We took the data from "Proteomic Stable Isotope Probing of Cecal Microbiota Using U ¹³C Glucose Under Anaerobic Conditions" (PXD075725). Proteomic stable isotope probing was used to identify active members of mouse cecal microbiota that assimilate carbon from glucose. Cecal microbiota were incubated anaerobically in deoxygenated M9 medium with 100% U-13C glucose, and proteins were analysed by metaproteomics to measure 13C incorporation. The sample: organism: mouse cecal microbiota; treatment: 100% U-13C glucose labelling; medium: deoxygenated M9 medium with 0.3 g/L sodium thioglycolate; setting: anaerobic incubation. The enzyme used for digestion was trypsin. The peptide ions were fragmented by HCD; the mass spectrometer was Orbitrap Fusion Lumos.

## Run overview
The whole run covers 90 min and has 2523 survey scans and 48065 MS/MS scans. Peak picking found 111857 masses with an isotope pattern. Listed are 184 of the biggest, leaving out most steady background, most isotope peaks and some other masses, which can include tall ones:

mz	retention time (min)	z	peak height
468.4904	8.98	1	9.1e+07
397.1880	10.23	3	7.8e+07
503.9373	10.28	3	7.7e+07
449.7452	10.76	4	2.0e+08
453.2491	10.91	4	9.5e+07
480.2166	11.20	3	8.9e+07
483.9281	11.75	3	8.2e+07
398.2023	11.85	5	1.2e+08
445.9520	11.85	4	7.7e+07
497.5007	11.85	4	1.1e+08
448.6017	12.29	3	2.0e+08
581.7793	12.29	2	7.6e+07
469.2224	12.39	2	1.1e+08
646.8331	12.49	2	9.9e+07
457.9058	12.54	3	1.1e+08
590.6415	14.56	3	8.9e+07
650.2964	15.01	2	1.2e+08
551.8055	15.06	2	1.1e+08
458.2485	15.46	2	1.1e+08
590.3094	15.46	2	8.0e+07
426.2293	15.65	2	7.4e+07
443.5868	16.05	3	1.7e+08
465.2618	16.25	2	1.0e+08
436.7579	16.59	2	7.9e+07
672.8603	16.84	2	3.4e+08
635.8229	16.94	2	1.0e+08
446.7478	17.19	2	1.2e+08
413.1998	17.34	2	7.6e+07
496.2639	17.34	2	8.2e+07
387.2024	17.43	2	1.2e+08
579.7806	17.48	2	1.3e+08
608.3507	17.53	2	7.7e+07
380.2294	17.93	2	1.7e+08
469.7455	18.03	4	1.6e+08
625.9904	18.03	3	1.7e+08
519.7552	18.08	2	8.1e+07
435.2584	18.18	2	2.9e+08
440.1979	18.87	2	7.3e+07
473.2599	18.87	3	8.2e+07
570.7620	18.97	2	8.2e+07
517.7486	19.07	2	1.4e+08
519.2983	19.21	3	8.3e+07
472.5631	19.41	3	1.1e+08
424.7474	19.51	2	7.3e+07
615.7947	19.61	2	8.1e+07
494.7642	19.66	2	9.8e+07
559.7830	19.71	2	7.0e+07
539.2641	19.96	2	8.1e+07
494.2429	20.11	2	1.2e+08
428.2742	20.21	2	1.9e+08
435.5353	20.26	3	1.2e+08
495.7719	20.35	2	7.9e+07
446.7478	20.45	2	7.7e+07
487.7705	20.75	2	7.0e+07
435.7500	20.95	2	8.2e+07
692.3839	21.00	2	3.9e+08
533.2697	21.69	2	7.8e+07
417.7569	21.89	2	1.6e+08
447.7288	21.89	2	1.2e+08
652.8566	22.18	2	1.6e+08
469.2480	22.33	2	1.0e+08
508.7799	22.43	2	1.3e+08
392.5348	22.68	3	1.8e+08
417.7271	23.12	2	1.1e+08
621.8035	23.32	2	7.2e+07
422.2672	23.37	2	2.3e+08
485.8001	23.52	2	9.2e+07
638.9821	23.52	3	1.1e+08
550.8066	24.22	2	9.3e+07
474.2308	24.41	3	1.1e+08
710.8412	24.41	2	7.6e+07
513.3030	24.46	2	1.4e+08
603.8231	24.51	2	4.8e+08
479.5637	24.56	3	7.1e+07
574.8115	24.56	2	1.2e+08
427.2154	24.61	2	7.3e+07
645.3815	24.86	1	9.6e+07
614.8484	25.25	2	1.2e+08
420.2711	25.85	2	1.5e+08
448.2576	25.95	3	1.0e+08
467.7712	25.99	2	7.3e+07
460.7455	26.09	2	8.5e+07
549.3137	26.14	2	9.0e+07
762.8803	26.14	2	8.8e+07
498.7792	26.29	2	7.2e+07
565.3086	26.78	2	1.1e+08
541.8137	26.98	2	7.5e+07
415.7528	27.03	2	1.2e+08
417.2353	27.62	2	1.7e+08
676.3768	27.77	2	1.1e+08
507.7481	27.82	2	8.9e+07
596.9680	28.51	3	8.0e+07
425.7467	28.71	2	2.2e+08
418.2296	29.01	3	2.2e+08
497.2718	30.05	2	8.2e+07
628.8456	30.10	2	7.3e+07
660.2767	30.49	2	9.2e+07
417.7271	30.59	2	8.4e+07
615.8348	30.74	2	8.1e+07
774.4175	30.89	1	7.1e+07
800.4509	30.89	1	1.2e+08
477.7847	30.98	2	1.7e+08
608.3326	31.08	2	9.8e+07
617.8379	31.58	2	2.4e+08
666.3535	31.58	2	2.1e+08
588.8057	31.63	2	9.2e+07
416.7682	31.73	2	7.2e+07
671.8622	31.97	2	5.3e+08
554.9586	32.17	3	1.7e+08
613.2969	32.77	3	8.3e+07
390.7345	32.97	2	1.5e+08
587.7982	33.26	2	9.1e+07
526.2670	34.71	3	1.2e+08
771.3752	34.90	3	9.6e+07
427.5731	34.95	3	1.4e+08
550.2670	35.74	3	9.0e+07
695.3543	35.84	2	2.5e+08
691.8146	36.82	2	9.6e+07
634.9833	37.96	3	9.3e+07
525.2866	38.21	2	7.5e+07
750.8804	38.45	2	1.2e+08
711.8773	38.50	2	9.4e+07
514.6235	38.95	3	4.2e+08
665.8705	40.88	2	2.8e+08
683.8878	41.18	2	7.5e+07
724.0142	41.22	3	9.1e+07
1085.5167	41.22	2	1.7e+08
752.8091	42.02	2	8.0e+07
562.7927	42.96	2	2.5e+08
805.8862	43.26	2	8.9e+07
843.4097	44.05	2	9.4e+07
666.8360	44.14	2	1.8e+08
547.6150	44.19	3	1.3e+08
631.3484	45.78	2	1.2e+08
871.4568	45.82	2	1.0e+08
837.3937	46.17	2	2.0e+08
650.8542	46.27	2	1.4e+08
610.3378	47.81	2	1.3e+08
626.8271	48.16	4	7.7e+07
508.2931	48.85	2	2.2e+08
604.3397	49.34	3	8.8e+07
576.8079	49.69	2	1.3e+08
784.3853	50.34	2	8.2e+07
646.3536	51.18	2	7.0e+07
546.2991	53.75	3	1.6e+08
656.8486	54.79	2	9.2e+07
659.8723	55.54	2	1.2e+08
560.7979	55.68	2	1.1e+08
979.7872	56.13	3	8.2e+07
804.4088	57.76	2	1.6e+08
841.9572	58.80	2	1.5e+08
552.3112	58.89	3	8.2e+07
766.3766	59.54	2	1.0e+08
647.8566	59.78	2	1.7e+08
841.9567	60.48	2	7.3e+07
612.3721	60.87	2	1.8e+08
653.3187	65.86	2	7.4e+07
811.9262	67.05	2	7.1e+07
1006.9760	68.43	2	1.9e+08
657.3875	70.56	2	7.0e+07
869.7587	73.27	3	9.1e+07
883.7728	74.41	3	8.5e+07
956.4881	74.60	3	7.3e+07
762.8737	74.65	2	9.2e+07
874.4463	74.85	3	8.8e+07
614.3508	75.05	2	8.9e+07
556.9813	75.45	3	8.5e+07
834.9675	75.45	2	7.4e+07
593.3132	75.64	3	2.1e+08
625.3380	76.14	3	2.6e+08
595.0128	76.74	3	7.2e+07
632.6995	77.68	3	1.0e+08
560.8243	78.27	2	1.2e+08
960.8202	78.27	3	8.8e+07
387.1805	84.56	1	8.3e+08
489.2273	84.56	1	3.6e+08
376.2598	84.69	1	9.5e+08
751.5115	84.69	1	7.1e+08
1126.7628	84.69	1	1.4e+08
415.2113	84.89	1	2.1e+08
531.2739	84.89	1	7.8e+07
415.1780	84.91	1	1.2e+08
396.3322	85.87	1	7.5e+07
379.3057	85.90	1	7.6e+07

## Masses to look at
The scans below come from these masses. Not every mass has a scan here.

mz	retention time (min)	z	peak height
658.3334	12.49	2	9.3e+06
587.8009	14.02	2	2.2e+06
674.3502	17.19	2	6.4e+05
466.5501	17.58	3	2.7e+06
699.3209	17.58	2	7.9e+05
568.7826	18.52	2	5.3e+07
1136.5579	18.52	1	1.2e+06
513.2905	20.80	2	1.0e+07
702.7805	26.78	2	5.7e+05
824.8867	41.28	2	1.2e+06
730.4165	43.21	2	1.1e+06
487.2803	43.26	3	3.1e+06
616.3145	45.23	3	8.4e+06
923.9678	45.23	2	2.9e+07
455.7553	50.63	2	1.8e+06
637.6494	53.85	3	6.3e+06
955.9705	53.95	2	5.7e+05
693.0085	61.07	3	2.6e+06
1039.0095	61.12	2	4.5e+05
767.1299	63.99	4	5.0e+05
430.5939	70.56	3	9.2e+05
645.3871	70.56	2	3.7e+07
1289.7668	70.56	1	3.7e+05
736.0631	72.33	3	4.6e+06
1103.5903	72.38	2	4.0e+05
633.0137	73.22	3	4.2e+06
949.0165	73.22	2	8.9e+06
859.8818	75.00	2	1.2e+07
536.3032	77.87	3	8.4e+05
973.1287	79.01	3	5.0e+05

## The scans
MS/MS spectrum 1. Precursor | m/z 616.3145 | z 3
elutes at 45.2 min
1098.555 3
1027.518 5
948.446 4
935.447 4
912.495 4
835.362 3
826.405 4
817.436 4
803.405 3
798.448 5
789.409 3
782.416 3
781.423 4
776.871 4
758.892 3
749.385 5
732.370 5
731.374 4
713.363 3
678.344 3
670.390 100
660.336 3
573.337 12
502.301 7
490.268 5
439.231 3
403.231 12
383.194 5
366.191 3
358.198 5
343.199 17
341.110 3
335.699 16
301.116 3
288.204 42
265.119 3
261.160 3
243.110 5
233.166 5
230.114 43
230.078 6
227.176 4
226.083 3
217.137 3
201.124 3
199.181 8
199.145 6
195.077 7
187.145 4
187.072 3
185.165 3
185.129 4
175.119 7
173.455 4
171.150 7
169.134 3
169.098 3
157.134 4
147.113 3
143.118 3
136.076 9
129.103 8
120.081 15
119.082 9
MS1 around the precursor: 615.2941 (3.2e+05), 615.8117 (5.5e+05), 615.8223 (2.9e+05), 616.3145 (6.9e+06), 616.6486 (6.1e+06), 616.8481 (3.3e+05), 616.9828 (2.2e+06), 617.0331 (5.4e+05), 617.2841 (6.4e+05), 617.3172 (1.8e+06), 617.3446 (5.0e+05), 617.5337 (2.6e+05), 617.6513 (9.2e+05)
Candidates, best first: {"TQIFSTAADNQPAVDIR": 0.99}
Peak annotations: F immonium 120.081; internal PA 169.098; y1 175.119; internal AD 187.072; internal DN 230.078; b2 230.114; internal IF-CO 233.166; internal NQ 243.110; internal IF 261.160; y2 288.204; internal ADN 301.116; y6 2+ 335.699; b3 343.199; internal PAVD 383.194; y3 403.231; b4 490.268; y4 502.301; y5 573.337; b6-H2O 660.336; y6 670.390; b6 678.344; b7-H2O 731.374; b7 749.385; y7-NH3 781.423; y7 798.448; y8 912.495; b9 935.447; y9 1027.518; y10 1098.555

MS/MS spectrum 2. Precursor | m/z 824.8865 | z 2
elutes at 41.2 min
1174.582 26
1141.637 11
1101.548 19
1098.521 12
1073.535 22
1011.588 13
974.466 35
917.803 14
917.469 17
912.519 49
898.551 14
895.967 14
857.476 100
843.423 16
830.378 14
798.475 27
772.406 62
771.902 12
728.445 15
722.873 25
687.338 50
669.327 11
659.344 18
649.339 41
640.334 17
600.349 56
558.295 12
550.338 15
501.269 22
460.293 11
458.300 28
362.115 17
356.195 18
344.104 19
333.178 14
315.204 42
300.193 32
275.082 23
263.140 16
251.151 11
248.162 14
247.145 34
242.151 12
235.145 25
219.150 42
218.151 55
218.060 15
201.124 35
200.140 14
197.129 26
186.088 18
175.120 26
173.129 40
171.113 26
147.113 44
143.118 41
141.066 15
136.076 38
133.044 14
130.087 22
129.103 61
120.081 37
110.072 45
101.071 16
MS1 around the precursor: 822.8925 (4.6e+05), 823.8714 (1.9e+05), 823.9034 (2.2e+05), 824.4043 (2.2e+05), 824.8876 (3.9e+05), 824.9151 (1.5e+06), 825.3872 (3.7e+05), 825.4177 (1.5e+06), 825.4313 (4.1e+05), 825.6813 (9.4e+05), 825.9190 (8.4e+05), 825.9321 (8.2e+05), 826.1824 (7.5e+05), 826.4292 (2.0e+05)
Candidates, best first: {"C(+57.02)GGSLTVMNLDGEPAK": 0.99}
Peak annotations: y1-H2O 129.103; y1-NH3 130.087; a1 133.044; y1 147.113; y2-H2O 200.140; y2-NH3 201.124; b2 218.060; y2 218.151; b3 275.082; y3 315.204; b4-H2O 344.104; b4 362.115; y5 501.269; y8 843.423; y9 974.466; y10 1073.535; y11 1174.582

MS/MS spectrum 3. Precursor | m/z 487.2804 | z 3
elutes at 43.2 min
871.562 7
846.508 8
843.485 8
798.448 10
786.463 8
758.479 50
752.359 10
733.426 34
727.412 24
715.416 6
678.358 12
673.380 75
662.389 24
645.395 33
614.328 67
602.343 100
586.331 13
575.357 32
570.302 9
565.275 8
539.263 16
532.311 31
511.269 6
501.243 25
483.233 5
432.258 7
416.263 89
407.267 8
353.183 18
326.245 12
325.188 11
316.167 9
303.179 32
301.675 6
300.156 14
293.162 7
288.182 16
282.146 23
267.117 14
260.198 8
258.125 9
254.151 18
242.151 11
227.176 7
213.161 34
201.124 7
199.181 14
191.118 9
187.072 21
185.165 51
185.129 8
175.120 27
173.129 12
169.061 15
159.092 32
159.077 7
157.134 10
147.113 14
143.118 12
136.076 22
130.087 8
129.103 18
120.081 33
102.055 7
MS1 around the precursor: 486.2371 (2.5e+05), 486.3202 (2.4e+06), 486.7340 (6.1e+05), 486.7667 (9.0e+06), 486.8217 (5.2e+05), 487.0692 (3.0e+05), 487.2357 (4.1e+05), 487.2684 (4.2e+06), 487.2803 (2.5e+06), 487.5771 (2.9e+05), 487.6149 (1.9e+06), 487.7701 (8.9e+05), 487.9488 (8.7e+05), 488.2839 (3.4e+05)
Candidates, best first: {"NRETLLASPAFLK": 0.99}
Peak annotations: E immonium 102.055; F immonium 120.081; y1-H2O 129.103; y1-NH3 130.087; y1 147.113; y2 260.198; y5 2+ 288.182; internal PAF 316.167; y3 407.267; b4-H2O 483.233; b4 501.243; y5 575.357; a5 586.331; b5 614.328; y6 662.389; y7-H2O 715.416; b6 727.412; y7 733.426; b7 798.448; y8 846.508
Another precursor seems to contribute: EGLAWLQR (2+), giving y1 175.120; b2 187.072; b3 300.156; y2 303.179; y3 416.263; y4 602.343; y5 673.380; y6 786.463; y7 843.485

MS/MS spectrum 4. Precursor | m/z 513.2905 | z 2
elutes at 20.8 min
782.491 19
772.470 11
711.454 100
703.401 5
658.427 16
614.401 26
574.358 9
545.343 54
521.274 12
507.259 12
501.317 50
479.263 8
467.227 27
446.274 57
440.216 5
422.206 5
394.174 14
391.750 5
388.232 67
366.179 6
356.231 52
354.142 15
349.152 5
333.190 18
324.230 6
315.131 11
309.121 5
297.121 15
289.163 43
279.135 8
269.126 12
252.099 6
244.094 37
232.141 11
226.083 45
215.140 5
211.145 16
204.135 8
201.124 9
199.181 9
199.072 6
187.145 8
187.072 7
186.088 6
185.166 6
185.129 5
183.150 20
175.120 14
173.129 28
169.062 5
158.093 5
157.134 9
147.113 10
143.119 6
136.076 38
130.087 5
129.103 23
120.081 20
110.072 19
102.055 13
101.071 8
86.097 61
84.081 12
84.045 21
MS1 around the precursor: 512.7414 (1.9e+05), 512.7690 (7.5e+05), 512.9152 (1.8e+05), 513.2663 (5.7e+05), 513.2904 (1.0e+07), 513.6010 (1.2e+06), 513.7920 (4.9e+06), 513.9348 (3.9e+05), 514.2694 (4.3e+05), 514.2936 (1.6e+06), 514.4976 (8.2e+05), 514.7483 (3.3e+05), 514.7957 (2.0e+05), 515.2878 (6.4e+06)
Candidates, best first: {"ENAPLIVGGR": 0.99}
Peak annotations: E-H2O immonium 84.045; L/I immonium 86.097; a1 102.055; y1-NH3 158.093; y1 175.120; internal PL-CO 183.150; internal NA 186.088; internal PL 211.145; b2-H2O 226.083; y2 232.141; b2 244.094; y3 289.163; b3-H2O 297.121; b3 315.131; internal PLI 324.230; y7 2+ 356.231; y4 388.232; y8 2+ 391.750; b4-H2O 394.174; y5 501.317; b5-H2O 507.259; y6 614.401; y7 711.454; y8 782.491

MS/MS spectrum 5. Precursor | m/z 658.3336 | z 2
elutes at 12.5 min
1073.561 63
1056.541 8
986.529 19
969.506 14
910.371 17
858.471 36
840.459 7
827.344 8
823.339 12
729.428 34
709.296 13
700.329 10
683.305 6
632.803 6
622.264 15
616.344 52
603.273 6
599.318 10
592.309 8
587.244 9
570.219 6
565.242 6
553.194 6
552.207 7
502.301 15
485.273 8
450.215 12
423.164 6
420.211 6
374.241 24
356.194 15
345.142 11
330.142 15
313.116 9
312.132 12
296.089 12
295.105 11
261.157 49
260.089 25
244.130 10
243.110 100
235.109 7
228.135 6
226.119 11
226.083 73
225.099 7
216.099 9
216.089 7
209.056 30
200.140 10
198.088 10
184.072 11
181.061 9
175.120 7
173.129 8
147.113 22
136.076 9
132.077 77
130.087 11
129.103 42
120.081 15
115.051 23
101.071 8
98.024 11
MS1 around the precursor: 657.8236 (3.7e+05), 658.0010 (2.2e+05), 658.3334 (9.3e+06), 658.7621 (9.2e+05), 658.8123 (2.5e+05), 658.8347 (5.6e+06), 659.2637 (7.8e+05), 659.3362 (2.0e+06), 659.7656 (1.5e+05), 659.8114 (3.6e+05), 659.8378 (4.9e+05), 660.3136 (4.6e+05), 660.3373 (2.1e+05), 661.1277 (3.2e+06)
Candidates, best first: {"NQSQEINQLNK": 0.99}
Peak annotations: Q immonium 101.071; y1-H2O 129.103; y1-NH3 130.087; y1 147.113; internal QS-H2O 198.088; internal IN-CO 200.140; internal QS 216.099; b2-H2O 225.099; b2-NH3 226.083; internal IN 228.135; b2 243.110; y2-NH3 244.130; y2 261.157; b3-H2O 312.132; b3-NH3 313.116; b3 330.142; internal SQE 345.142; internal INQ 356.194; y3 374.241; y4-NH3 485.273; y4 502.301; b5-NH3 570.219; b5 587.244; y10-H2O 2+ 592.309; y5-NH3 599.318; y5 616.344; b6-NH3 683.305; b6 700.329; y6 729.428; y7-H2O 840.459; y7 858.471; y8-NH3 969.506; y8 986.529; y9-NH3 1056.541; y9 1073.561

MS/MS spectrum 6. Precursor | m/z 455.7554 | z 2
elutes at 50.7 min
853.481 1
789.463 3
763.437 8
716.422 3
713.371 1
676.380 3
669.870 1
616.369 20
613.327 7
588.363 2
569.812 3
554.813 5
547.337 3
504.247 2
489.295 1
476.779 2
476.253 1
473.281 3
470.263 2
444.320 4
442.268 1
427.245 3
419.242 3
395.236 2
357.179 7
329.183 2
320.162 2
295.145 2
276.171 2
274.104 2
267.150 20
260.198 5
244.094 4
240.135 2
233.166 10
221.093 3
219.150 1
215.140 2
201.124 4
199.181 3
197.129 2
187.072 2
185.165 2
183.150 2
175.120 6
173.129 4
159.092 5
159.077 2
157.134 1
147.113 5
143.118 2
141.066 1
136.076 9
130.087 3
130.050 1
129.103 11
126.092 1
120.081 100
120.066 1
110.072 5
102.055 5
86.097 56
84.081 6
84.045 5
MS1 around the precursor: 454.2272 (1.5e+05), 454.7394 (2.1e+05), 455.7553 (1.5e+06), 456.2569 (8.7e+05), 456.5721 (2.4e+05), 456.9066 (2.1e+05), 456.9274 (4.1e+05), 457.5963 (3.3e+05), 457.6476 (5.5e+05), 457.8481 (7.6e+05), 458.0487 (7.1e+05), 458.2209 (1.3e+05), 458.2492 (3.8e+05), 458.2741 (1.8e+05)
Candidates, best first: {"FFGDALIK": 0.70}
Peak annotations: K-NH3 immonium 84.081; L/I immonium 86.097; F immonium 120.081; y1-H2O 129.103; y1-NH3 130.087; y1 147.113; internal DA-CO 159.077; internal DA 187.072; internal GDA 244.094; y2 260.198; a2 267.150; b2 295.145; internal GDAL 357.179; y4 444.320; y6 616.369; y7 763.437

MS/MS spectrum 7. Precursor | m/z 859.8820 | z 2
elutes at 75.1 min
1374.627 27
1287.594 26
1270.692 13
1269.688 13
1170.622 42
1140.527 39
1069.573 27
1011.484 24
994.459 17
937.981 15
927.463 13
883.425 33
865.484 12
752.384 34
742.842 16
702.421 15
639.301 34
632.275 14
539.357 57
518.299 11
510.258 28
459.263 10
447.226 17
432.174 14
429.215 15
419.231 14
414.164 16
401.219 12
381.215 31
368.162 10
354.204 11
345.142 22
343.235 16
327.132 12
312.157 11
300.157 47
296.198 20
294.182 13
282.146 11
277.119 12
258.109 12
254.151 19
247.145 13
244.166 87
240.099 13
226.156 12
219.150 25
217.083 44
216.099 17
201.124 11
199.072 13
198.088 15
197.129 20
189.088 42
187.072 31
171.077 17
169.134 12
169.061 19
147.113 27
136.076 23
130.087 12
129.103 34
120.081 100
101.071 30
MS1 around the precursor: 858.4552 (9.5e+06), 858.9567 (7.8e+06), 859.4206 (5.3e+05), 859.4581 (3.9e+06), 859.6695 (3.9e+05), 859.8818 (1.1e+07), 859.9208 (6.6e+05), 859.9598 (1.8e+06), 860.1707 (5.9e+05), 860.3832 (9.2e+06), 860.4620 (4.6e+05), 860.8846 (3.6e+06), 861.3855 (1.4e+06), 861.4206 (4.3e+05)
Candidates, best first: {"SEQSFEQMLEESFK": 0.99}
Peak annotations: Q immonium 101.071; F immonium 120.081; y1-H2O 129.103; y1-NH3 130.087; y1 147.113; a2 189.088; internal QS-H2O 198.088; b2-H2O 199.072; internal QS 216.099; b2 217.083; internal EQ-H2O 240.099; internal EQ 258.109; internal FE 277.119; y2 294.182; b3-H2O 327.132; b3 345.142; y3 381.215; b4-H2O 414.164; b4 432.174; y4 510.258; y5 639.301; y12-H2O 2+ 742.842; y6 752.384; y7 883.425; y8-NH3 994.459; y8 1011.484; y9 1140.527; y10 1287.594; y11 1374.627
Another precursor seems to contribute: EGIFVTGFYYPVVPK (2+), giving b2 187.072; y2 244.166; b3 300.157; y3 343.235; b4 447.226; y5 539.357; y6 702.421; y7 865.484; y9 1069.573; y10 1170.622; y11 1269.688

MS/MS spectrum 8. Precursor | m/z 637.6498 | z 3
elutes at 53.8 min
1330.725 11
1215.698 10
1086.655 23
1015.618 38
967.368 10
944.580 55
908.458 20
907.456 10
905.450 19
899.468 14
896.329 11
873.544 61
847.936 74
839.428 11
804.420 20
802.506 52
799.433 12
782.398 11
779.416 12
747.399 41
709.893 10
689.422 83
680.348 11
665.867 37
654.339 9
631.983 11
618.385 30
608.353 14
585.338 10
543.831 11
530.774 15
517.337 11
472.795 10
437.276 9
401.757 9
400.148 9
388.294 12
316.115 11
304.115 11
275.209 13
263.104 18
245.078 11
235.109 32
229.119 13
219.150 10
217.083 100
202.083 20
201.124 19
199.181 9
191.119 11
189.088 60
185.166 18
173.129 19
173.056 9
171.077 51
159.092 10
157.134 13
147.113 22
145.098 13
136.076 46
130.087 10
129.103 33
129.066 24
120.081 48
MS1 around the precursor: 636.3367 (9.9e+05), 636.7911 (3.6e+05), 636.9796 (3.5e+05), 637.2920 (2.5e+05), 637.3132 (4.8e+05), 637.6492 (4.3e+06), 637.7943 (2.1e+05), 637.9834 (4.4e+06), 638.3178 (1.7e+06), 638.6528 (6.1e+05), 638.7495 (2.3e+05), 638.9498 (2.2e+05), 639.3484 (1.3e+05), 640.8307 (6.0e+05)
Candidates, best first: {"TDSNYDEAAAAIATELKK": 0.99}
Peak annotations: y1-H2O 129.103; y1-NH3 130.087; Y immonium 136.076; y1 147.113; a2 189.088; internal SN 202.083; b2 217.083; internal DE 245.078; y2 275.209; b3 304.115; internal DEA 316.115; y3 388.294; b4-H2O 400.148; y7 2+ 401.757; y8 2+ 437.276; y9 2+ 472.795; y4 517.337; y11 2+ 543.831; y12 2+ 608.353; y5 618.385; parent-NH3 3+ 631.983; y13 2+ 665.867; y6 689.422; y14 2+ 747.399; y7 802.506; y15 2+ 804.420; y16-NH3 2+ 839.428; y16 2+ 847.936; y8 873.544; b8 896.329; y17 2+ 905.450; y9 944.580; b9 967.368; y10 1015.618; y11 1086.655; y12 1215.698; y13 1330.725

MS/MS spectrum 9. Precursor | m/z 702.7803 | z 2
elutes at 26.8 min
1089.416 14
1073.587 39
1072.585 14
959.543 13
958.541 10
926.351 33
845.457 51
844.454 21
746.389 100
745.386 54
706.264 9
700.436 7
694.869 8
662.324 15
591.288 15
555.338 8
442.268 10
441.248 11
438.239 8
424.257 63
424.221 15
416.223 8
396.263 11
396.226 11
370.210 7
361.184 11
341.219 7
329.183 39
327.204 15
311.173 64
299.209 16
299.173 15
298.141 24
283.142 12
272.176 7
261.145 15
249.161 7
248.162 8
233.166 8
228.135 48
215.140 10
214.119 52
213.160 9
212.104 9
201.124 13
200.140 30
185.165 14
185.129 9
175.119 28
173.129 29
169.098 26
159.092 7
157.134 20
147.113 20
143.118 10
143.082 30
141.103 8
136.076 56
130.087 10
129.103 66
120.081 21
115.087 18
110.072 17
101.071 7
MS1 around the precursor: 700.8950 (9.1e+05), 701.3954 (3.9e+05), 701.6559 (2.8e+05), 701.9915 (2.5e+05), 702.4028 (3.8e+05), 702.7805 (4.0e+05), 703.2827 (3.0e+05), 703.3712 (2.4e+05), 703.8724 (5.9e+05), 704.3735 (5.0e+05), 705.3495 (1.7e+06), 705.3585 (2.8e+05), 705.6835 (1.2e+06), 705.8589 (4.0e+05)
Candidates, best first: {"DSLYGYDDDGER": 0.90}
Peak annotations: Y immonium 136.076; y1 175.119; b3-H2O 298.141; y3 361.184; y6 706.264; y8 926.351; y9 1089.416

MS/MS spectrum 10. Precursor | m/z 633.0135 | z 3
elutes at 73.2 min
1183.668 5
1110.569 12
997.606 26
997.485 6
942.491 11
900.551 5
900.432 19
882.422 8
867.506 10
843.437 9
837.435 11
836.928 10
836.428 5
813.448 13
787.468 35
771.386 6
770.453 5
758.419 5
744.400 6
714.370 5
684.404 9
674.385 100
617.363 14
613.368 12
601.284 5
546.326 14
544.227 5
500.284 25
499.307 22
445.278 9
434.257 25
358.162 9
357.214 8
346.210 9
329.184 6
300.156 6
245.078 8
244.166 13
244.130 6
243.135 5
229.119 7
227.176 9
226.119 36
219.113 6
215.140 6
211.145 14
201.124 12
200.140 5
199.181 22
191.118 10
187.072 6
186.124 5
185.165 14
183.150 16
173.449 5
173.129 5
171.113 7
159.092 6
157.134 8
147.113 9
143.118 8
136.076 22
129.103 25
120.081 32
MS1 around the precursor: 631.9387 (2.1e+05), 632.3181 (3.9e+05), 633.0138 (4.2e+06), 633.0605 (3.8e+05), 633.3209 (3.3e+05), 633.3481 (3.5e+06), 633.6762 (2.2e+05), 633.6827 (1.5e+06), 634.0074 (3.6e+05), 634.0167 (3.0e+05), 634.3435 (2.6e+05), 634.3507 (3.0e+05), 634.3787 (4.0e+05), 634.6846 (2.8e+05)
Candidates, best first: {"GSVIDELGEPLIGATVQAK": 0.99}
Peak annotations: y1-H2O 129.103; internal LG-CO 143.118; y1 147.113; internal LG 171.113; internal PL-CO 183.150; internal GE 187.072; internal LI-CO 199.181; y2-H2O 200.140; y2-NH3 201.124; internal PL 211.145; internal EL-CO 215.140; b3-H2O 226.119; internal LI 227.176; internal ID 229.119; internal EL 243.135; b3 244.130; internal DE 245.078; internal ELG 300.156; y3-NH3 329.184; y3 346.210; b4 357.214; internal IDE 358.162; y4 445.278; y10 2+ 499.307; y5 546.326; b6 601.284; y6 617.363; y7 674.385; b7 714.370; b8 771.386; y8 787.468; b9-H2O 882.422; b9 900.432; y9 900.551; b10 997.485; y10 997.606; b11 1110.569; y12 1183.668

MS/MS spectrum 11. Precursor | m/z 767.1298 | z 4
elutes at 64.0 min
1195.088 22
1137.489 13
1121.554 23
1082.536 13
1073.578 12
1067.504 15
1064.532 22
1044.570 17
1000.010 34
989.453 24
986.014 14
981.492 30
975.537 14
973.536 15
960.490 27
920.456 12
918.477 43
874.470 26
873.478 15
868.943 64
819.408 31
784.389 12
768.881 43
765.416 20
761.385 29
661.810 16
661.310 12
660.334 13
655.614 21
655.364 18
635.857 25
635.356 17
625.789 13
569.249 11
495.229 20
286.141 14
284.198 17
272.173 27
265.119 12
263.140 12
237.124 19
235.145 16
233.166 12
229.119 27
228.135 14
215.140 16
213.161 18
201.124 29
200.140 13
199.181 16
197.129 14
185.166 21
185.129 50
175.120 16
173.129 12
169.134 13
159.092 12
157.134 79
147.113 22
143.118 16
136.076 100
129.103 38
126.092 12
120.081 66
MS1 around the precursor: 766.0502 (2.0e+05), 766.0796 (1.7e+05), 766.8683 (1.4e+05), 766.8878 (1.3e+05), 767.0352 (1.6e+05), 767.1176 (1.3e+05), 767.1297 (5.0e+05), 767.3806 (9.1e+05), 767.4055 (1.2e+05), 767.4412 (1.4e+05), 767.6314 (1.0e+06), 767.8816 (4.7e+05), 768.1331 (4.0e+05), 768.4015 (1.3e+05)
Candidates, best first: {"ALVETYFNEYVVADNLKDPSTEEYKK": 0.90}
Peak annotations: F immonium 120.081; y1-H2O 129.103; Y immonium 136.076; y1 147.113; a2 157.134; b2 185.129; internal LV-CO 185.166; internal NL-CO 200.140; internal VE-CO 201.124; internal LV 213.161; internal NL 228.135; internal VE 229.119; internal YV-CO 235.145; internal TY-CO 237.124; internal YV 263.140; internal TY 265.119; b3 284.198; internal VAD 286.141; y14 2+ 819.408; y15 2+ 868.943; y16 2+ 918.477; b8-H2O 920.456; y8 981.492; y17 2+ 1000.010; y18 2+ 1064.532; b9 1067.504; b19-H2O 2+ 1082.536; y19 2+ 1121.554; y20 2+ 1195.088

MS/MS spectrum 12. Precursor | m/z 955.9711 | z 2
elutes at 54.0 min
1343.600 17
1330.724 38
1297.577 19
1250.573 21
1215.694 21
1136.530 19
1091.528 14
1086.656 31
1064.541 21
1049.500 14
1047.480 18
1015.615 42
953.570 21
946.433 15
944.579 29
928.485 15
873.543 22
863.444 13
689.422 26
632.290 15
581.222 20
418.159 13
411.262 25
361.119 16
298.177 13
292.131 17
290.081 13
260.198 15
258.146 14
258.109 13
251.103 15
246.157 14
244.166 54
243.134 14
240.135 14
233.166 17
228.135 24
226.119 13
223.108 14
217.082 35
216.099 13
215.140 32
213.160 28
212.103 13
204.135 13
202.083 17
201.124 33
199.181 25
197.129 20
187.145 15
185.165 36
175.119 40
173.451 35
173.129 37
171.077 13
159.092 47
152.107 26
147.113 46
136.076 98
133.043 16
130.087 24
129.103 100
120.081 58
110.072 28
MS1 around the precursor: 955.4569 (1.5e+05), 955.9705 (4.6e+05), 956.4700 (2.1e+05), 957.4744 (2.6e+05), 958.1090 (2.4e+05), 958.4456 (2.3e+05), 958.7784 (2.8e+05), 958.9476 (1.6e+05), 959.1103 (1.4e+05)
Same neutral mass as scan 8, in a different charge state and at about the same time. Shared peaks include scan 8's y1, y6, y8, y9, y10, y11, y12 and y13.
Candidates, best first: {"TDSNYDEAAAAIATELKK": 0.99}
Peak annotations: y1-H2O 129.103; y1-NH3 130.087; Y immonium 136.076; y1 147.113; b2 217.082; b4 418.159; b5 581.222; y6 689.422; y8 873.543; y9 944.579; y10 1015.615; y11 1086.656; y12 1215.694; y13 1330.724

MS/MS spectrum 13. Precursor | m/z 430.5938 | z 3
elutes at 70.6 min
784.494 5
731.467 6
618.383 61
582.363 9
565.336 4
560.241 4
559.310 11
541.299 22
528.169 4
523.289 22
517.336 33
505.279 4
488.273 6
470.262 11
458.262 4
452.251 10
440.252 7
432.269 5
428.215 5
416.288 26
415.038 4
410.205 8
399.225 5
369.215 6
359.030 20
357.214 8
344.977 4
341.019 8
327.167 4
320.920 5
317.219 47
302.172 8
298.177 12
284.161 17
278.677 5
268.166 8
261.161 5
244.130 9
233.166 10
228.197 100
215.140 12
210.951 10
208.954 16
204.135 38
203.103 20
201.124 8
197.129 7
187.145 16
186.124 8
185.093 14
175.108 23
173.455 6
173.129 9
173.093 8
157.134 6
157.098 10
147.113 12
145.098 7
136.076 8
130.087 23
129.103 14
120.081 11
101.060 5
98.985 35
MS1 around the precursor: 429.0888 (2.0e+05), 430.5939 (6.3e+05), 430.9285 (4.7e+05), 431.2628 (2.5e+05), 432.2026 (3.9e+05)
Candidates, best first: {"TTLTAAITTVLGK": 0.99}
Peak annotations: y1-H2O 129.103; y1-NH3 130.087; internal TA-CO 145.098; y1 147.113; internal TA 173.093; internal TV-CO 173.129; a2 175.108; b2-H2O 185.093; y2-H2O 186.124; internal TL-CO 187.145; internal TL-H2O 197.129; internal TV 201.124; b2 203.103; y2 204.135; internal TL 215.140; internal TAA 244.130; internal TTV-H2O 284.161; b3-H2O 298.177; internal TTV 302.172; y3 317.219; internal LTAA 357.214; b4-H2O 399.225; y4 416.288; b5-H2O 470.262; b5 488.273; y5 517.336; b6-H2O 541.299; b6 559.310; y6 618.383; y7 731.467; y8-H2O 784.494

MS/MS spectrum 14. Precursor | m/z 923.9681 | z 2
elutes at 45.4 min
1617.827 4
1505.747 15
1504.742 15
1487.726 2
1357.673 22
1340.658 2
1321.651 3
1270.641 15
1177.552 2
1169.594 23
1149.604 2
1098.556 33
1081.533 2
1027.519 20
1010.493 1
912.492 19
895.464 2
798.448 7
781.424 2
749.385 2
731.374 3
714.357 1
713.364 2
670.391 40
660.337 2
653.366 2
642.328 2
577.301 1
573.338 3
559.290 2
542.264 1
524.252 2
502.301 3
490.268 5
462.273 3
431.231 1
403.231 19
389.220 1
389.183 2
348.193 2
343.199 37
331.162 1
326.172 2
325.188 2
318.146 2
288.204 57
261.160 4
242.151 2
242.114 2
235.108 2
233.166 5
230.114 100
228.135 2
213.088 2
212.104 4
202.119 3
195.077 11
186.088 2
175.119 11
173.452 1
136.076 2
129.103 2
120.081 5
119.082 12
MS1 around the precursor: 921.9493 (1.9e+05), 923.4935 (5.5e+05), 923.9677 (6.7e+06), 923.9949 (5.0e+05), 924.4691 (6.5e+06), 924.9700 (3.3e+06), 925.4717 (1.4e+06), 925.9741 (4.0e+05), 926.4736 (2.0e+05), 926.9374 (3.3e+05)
Same neutral mass as scan 1, at another charge and at about the same time. Shared peaks include that scan's y3, y4, y5, y6, y7, y8, y9 and y10.
Candidates, best first: {"TQIFSTAADNQPAVDIR": 0.99}
Peak annotations: F immonium 120.081; y1 175.119; a2 202.119; b2-H2O 212.104; b2-NH3 213.088; b2 230.114; internal IF-CO 233.166; internal FS 235.108; internal QI 242.151; internal IF 261.160; y2 288.204; b3-H2O 325.188; b3-NH3 326.172; internal STAA 331.162; b3 343.199; internal IFS 348.193; internal QIF 389.220; y3 403.231; a4 462.273; b4 490.268; y4 502.301; b5-H2O 559.290; y5 573.338; b5 577.301; y6-NH3 653.366; b6-H2O 660.337; y6 670.391; b7-H2O 731.374; b7 749.385; y7-NH3 781.424; y7 798.448; y8-NH3 895.464; y8 912.492; y9-NH3 1010.493; y9 1027.519; y10-NH3 1081.533; y10 1098.556; y11 1169.594; b11 1177.552; y12 1270.641; y13-NH3 1340.658; y13 1357.673; y14-NH3 1487.726; y14 1504.742; y14 iso1 1505.747; y15 1617.827

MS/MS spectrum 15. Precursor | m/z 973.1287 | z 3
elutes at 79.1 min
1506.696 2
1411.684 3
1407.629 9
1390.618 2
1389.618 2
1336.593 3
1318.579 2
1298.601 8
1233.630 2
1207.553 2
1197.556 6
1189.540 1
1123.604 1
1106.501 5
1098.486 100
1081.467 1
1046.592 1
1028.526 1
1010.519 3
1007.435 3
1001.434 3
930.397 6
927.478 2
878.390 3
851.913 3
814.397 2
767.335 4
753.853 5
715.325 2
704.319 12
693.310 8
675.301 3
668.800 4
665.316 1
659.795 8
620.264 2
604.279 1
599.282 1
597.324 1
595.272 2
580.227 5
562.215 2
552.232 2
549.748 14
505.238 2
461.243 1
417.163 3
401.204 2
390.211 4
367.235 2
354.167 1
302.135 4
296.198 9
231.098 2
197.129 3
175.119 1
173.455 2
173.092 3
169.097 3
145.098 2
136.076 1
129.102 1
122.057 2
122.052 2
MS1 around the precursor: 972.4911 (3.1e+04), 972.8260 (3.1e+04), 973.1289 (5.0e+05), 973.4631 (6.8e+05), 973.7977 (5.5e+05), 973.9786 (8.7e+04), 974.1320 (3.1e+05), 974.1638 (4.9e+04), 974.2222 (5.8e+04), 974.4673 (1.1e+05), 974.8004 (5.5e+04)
Candidates, best first: {"TAEDYLGQEVTEAVITVPAYFDDSQR": 0.99}
Peak annotations: Y immonium 136.076; a2 145.098; internal PA 169.097; b2 173.092; y1 175.119; internal VP 197.129; internal TE 231.098; b3 302.135; y3 390.211; internal VTEA 401.204; b4 417.163; y4 505.238; y9 2+ 549.748; a5 552.232; b5-H2O 562.215; b5 580.227; y10 2+ 599.282; y5 620.264; a6 665.316; b6-H2O 675.301; b6 693.310; y6 767.335; b8 878.390; y7 930.397; y8 1001.434; b9 1007.435; y9-NH3 1081.467; y9 1098.486; b10 1106.501; b11-H2O 1189.540; y10 1197.556; b11 1207.553; y11 1298.601; b12-H2O 1318.579; b12 1336.593; b13-H2O 1389.618; b13-H2O iso1 1390.618; b13 1407.629; y12 1411.684; b14 1506.696

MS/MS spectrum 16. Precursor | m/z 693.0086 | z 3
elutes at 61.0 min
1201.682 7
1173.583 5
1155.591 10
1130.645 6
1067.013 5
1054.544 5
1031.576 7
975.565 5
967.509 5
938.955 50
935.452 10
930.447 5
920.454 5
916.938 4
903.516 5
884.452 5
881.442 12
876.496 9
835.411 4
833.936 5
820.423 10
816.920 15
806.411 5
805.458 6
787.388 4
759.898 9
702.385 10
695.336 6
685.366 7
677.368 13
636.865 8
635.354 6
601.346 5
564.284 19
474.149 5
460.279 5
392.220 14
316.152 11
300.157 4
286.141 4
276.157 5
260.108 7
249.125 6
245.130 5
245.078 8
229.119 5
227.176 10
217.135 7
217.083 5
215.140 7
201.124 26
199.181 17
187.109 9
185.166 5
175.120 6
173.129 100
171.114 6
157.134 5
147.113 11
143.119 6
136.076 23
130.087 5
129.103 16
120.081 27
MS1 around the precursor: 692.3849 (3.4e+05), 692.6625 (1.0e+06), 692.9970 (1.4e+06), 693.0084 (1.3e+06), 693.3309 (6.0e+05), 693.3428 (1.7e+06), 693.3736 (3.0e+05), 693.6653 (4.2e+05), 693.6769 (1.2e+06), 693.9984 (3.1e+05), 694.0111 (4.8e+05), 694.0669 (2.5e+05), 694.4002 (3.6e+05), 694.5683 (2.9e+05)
Candidates, best first: {"SLDENDMAAVQSKLDALEK": 0.99}
Peak annotations: y1-H2O 129.103; y1-NH3 130.087; internal AV-CO 143.119; y1 147.113; internal AV 171.114; a2 173.129; b2 201.124; internal DE-CO 217.083; internal LD 229.119; internal DE 245.078; y2 276.157; internal LDA 300.157; b3 316.152; y4 460.279; internal DEND 474.149; y11 2+ 601.346; y12 2+ 636.865; y13 2+ 702.385; y14 2+ 759.898; y15 2+ 816.920; y16 2+ 881.442; y8 903.516; y17-NH3 2+ 930.447; y17 2+ 938.955; y9 1031.576; y10 1130.645; y11 1201.682
Another precursor seems to contribute: FPFDKFTDASNELGTQMK (3+), giving b2 245.130; y5 564.284; y6 677.368; y7 806.411; y8 920.454

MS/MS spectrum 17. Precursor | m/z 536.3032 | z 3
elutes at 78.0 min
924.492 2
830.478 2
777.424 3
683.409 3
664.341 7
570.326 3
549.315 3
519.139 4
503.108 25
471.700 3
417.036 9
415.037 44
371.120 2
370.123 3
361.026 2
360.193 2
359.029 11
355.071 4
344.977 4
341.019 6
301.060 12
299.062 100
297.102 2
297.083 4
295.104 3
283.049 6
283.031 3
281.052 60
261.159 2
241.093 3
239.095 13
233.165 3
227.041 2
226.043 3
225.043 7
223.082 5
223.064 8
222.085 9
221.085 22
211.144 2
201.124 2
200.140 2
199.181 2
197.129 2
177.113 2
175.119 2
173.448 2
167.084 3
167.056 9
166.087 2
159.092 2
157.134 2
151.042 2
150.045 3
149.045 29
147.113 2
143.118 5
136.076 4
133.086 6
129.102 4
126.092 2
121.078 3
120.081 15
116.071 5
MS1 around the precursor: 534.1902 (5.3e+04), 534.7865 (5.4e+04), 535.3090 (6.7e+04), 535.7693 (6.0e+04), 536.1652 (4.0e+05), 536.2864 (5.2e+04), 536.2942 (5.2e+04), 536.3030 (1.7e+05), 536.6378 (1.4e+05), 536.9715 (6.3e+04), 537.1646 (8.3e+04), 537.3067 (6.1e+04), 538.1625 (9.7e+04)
Candidates, best first: {"GGKDVLLFIDNIFR": 0.90}
Peak annotations: F immonium 120.081; y1 175.119; y4 549.315; b6 570.326; y5 664.341; b7 683.409; y6 777.424; b8 830.478; y7 924.492

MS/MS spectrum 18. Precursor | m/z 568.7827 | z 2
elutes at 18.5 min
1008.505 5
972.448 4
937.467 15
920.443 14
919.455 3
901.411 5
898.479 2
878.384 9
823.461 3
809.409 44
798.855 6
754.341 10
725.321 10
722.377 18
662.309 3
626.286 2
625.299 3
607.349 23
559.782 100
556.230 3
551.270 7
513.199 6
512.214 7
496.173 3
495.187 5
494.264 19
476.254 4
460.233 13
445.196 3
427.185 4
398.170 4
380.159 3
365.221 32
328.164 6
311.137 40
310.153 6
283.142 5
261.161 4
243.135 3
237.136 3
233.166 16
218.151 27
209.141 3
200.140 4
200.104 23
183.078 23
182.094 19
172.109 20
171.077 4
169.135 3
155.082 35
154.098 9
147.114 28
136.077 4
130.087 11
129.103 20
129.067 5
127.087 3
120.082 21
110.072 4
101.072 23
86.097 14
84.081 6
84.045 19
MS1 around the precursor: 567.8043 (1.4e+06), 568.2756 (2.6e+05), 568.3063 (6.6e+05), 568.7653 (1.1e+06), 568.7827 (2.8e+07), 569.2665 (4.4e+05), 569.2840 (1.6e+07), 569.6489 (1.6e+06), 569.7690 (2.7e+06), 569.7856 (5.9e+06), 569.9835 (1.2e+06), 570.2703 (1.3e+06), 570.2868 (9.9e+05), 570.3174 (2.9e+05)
Candidates, best first: {"QAQSDLEFAK": 0.99}
Peak annotations: E-H2O immonium 84.045; K-NH3 immonium 84.081; L/I immonium 86.097; a1 101.072; F immonium 120.082; y1-H2O 129.103; y1-NH3 130.087; y1 147.114; a2 172.109; b2-H2O 182.094; b2-NH3 183.078; b2 200.104; y2-H2O 200.140; y2 218.151; internal LE 243.135; b3-H2O 310.153; b3-NH3 311.137; b3 328.164; y3 365.221; b4-NH3 398.170; internal SDLE 445.196; y8-H2O 2+ 460.233; y4-H2O 476.254; y4 494.264; b5-H2O 512.214; b5-NH3 513.199; parent-H2O 2+ 559.782; y5 607.349; b6-H2O 625.299; b6-NH3 626.286; y6 722.377; b7-H2O 754.341; y7 809.409; b8-H2O 901.411; y8-H2O 919.455; y8-NH3 920.443; y8 937.467; b9-H2O 972.448; y9 1008.505

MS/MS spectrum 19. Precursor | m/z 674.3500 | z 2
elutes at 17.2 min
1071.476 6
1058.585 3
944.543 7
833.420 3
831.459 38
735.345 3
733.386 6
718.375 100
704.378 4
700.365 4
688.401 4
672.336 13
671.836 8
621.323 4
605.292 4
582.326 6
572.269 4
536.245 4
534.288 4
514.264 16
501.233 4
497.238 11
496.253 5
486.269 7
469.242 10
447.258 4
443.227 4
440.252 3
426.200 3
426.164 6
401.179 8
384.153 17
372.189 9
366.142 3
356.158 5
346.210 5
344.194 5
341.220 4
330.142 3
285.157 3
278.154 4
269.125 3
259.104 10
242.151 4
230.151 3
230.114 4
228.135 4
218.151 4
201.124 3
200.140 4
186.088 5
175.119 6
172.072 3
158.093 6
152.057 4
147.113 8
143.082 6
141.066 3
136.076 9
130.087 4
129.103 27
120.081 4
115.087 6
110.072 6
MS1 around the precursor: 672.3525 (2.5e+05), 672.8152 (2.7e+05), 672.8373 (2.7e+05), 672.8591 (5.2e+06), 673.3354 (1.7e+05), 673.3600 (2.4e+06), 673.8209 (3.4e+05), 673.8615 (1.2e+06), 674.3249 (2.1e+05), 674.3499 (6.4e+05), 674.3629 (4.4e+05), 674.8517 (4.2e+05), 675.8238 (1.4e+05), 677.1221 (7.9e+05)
Candidates, best first: {"AGVTKEDINAAMK": 0.50}
Peak annotations: y1-H2O 129.103; y1-NH3 130.087; y1 147.113; a3 200.140; b3 228.135; y2 278.154; b5-NH3 440.252

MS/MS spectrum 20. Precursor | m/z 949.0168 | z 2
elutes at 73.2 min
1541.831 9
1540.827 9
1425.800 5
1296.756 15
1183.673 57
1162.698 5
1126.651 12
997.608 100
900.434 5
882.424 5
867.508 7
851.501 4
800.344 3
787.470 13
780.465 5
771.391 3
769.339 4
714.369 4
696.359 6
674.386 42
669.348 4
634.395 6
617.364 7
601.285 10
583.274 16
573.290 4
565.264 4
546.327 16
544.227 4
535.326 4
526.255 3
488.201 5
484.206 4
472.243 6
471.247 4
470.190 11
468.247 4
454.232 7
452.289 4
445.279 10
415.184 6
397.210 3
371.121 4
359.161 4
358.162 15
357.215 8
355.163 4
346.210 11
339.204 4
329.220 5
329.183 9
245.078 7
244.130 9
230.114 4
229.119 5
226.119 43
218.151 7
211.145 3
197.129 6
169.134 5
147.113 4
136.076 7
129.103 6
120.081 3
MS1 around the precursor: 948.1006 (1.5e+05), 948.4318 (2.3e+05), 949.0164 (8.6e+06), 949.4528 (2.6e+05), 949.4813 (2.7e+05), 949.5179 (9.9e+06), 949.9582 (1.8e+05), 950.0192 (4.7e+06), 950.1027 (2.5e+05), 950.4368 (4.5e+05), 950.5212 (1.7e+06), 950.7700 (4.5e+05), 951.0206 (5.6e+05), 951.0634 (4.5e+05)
The same neutral mass as scan 10, at another charge and at about the same time. The peaks in common include that scan's y3, y4, y5, y6, y7, y8, y10 and y12.
Candidates, best first: {"GSVIDELGEPLIGATVQAK": 0.99}
Peak annotations: y1-H2O 129.103; y1 147.113; internal PL 211.145; y2 218.151; b3-H2O 226.119; internal ID 229.119; internal GAT 230.114; b3 244.130; internal DE 245.078; y3-NH3 329.183; a4 329.220; b4-H2O 339.204; y3 346.210; b4 357.215; internal IDE 358.162; internal LGEP 397.210; internal DELG 415.184; y4 445.279; internal PLIGA 452.289; b5-H2O 454.232; internal IDEL 471.247; b5 472.243; y5 546.327; a6 573.290; b6-H2O 583.274; b6 601.285; y6 617.364; y7 674.386; b7-H2O 696.359; b7 714.369; b8 771.391; y8 787.470; b9-H2O 882.424; b9 900.434; y10 997.608; y11 1126.651; y12 1183.673; y13 1296.756; y14 1425.800; y15 1540.827; y15 iso1 1541.831

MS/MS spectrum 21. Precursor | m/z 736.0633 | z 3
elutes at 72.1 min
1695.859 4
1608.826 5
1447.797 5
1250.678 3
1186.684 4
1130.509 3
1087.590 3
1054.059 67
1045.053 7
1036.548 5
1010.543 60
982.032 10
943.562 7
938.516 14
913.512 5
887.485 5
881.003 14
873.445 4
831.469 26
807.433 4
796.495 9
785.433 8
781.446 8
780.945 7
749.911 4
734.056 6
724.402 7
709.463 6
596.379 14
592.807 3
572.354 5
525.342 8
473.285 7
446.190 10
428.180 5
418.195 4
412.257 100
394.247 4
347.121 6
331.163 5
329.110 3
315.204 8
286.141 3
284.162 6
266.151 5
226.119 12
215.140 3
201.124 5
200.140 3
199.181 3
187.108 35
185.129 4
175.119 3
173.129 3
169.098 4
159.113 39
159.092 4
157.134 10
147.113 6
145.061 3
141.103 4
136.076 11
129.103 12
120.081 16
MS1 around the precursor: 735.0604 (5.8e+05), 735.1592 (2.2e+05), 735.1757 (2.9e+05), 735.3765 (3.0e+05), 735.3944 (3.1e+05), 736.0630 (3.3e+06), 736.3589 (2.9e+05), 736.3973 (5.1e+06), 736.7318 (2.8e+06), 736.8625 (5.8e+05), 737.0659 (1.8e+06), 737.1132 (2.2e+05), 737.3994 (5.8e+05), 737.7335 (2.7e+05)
Candidates, best first: {"VSGSDVTLNFDKFSIALPPAK": 0.99}
Peak annotations: F immonium 120.081; y1-H2O 129.103; internal SG 145.061; y1 147.113; internal IA-CO 157.134; a2 159.113; b2-H2O 169.098; internal IA 185.129; b2 187.108; y2-H2O 200.140; y2-NH3 201.124; internal TL 215.140; b3-H2O 226.119; internal PPA 266.151; y3 315.204; b4 331.163; internal SGSD 347.121; y4-H2O 394.247; y4 412.257; a5 418.195; b5-H2O 428.180; b5 446.190; y5 525.342; y6 596.379; y7 709.463; y13 2+ 724.402; y14 2+ 780.945; y14 2+ iso1 781.446; y8 796.495; y15 2+ 831.469; y16 2+ 881.003; y17 2+ 938.516; y9 943.562; y18 2+ 982.032; y19 2+ 1010.543; y20-H2O 2+ 1045.053; y20 2+ 1054.059; y11 1186.684; y13 1447.797

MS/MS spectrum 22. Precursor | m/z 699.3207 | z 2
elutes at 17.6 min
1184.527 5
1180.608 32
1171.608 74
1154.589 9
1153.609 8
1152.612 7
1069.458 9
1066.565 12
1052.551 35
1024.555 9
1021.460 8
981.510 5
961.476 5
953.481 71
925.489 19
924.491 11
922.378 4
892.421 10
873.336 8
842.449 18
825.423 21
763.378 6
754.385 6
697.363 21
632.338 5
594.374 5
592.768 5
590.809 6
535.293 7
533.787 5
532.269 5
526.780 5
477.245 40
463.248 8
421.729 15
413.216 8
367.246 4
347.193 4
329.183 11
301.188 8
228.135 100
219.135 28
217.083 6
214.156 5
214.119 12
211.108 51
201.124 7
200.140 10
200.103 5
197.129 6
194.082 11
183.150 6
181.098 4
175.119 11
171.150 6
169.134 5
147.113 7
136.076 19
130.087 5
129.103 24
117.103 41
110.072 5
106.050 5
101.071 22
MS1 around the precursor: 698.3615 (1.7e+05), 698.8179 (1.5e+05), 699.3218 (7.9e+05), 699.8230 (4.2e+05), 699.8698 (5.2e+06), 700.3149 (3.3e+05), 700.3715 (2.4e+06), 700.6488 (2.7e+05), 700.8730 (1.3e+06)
Candidates, best first: {"VNYEEMEEKAR": 0.90}
Peak annotations: Y immonium 136.076; y1 175.119; b2 214.119; y9 2+ 592.768; y5 632.338; y6 763.378; y7 892.421; y8 1021.460; y9 1184.527

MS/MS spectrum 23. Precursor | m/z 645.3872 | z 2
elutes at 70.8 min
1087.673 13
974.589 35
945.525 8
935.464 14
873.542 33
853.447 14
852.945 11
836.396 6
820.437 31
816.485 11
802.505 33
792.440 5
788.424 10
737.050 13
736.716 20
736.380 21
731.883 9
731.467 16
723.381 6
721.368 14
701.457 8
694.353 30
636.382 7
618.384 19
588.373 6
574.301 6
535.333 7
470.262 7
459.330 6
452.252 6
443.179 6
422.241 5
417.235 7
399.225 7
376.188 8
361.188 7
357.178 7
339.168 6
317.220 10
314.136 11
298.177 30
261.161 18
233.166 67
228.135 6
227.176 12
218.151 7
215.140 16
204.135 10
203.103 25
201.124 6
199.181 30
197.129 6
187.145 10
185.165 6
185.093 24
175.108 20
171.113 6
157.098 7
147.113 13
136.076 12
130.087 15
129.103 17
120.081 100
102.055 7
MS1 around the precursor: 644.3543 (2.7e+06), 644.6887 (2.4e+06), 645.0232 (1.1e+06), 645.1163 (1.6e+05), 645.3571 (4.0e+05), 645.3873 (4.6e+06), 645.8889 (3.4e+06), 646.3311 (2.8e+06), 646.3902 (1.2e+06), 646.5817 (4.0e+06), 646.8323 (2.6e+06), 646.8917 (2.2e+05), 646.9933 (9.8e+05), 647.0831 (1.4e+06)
The same neutral mass as scan 13, at another charge and at about the same time. The peaks in common include that scan's b2, y1, y2, y3, y6 and y7.
Candidates, best first: {"TTLTAAITTVLGK": 0.99}
Peak annotations: y1-H2O 129.103; y1-NH3 130.087; y1 147.113; a2 175.108; b2-H2O 185.093; b2 203.103; y2 204.135; b3-H2O 298.177; y3 317.220; b4-H2O 399.225; b4 417.235; b5-H2O 470.262; y11-H2O 2+ 535.333; y6 618.384; parent-H2O 2+ 636.382; y7 731.467; y8 802.505; y9 873.542; y10 974.589; y11 1087.673

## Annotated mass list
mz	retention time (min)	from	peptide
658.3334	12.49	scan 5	NQSQEINQLNK
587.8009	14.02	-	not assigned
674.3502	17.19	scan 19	AGVTKEDINAAMK (uncertain)
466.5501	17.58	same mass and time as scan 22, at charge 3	VNYEEMEEKAR
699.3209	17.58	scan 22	VNYEEMEEKAR
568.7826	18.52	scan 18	QAQSDLEFAK
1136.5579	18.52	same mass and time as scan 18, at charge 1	QAQSDLEFAK
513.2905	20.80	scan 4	ENAPLIVGGR
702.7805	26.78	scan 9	DSLYGYDDDGER
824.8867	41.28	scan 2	C(+57.02)GGSLTVMNLDGEPAK
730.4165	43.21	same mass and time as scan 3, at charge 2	NRETLLASPAFLK
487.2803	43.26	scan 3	NRETLLASPAFLK
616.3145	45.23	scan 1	TQIFSTAADNQPAVDIR
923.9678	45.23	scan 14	TQIFSTAADNQPAVDIR
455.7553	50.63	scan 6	FFGDALIK (uncertain)
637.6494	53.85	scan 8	TDSNYDEAAAAIATELKK
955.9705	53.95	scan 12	TDSNYDEAAAAIATELKK
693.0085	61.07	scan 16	SLDENDMAAVQSKLDALEK
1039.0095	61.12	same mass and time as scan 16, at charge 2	SLDENDMAAVQSKLDALEK
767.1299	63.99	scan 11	ALVETYFNEYVVADNLKDPSTEEYKK
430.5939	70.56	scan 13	TTLTAAITTVLGK
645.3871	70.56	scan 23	TTLTAAITTVLGK
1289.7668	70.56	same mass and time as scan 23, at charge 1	TTLTAAITTVLGK
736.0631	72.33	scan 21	VSGSDVTLNFDKFSIALPPAK
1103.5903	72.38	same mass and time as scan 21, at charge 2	VSGSDVTLNFDKFSIALPPAK
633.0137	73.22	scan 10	GSVIDELGEPLIGATVQAK
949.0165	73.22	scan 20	GSVIDELGEPLIGATVQAK
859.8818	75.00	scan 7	SEQSFEQMLEESFK
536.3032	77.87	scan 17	GGKDVLLFIDNIFR
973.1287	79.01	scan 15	TAEDYLGQEVTEAVITVPAYFDDSQR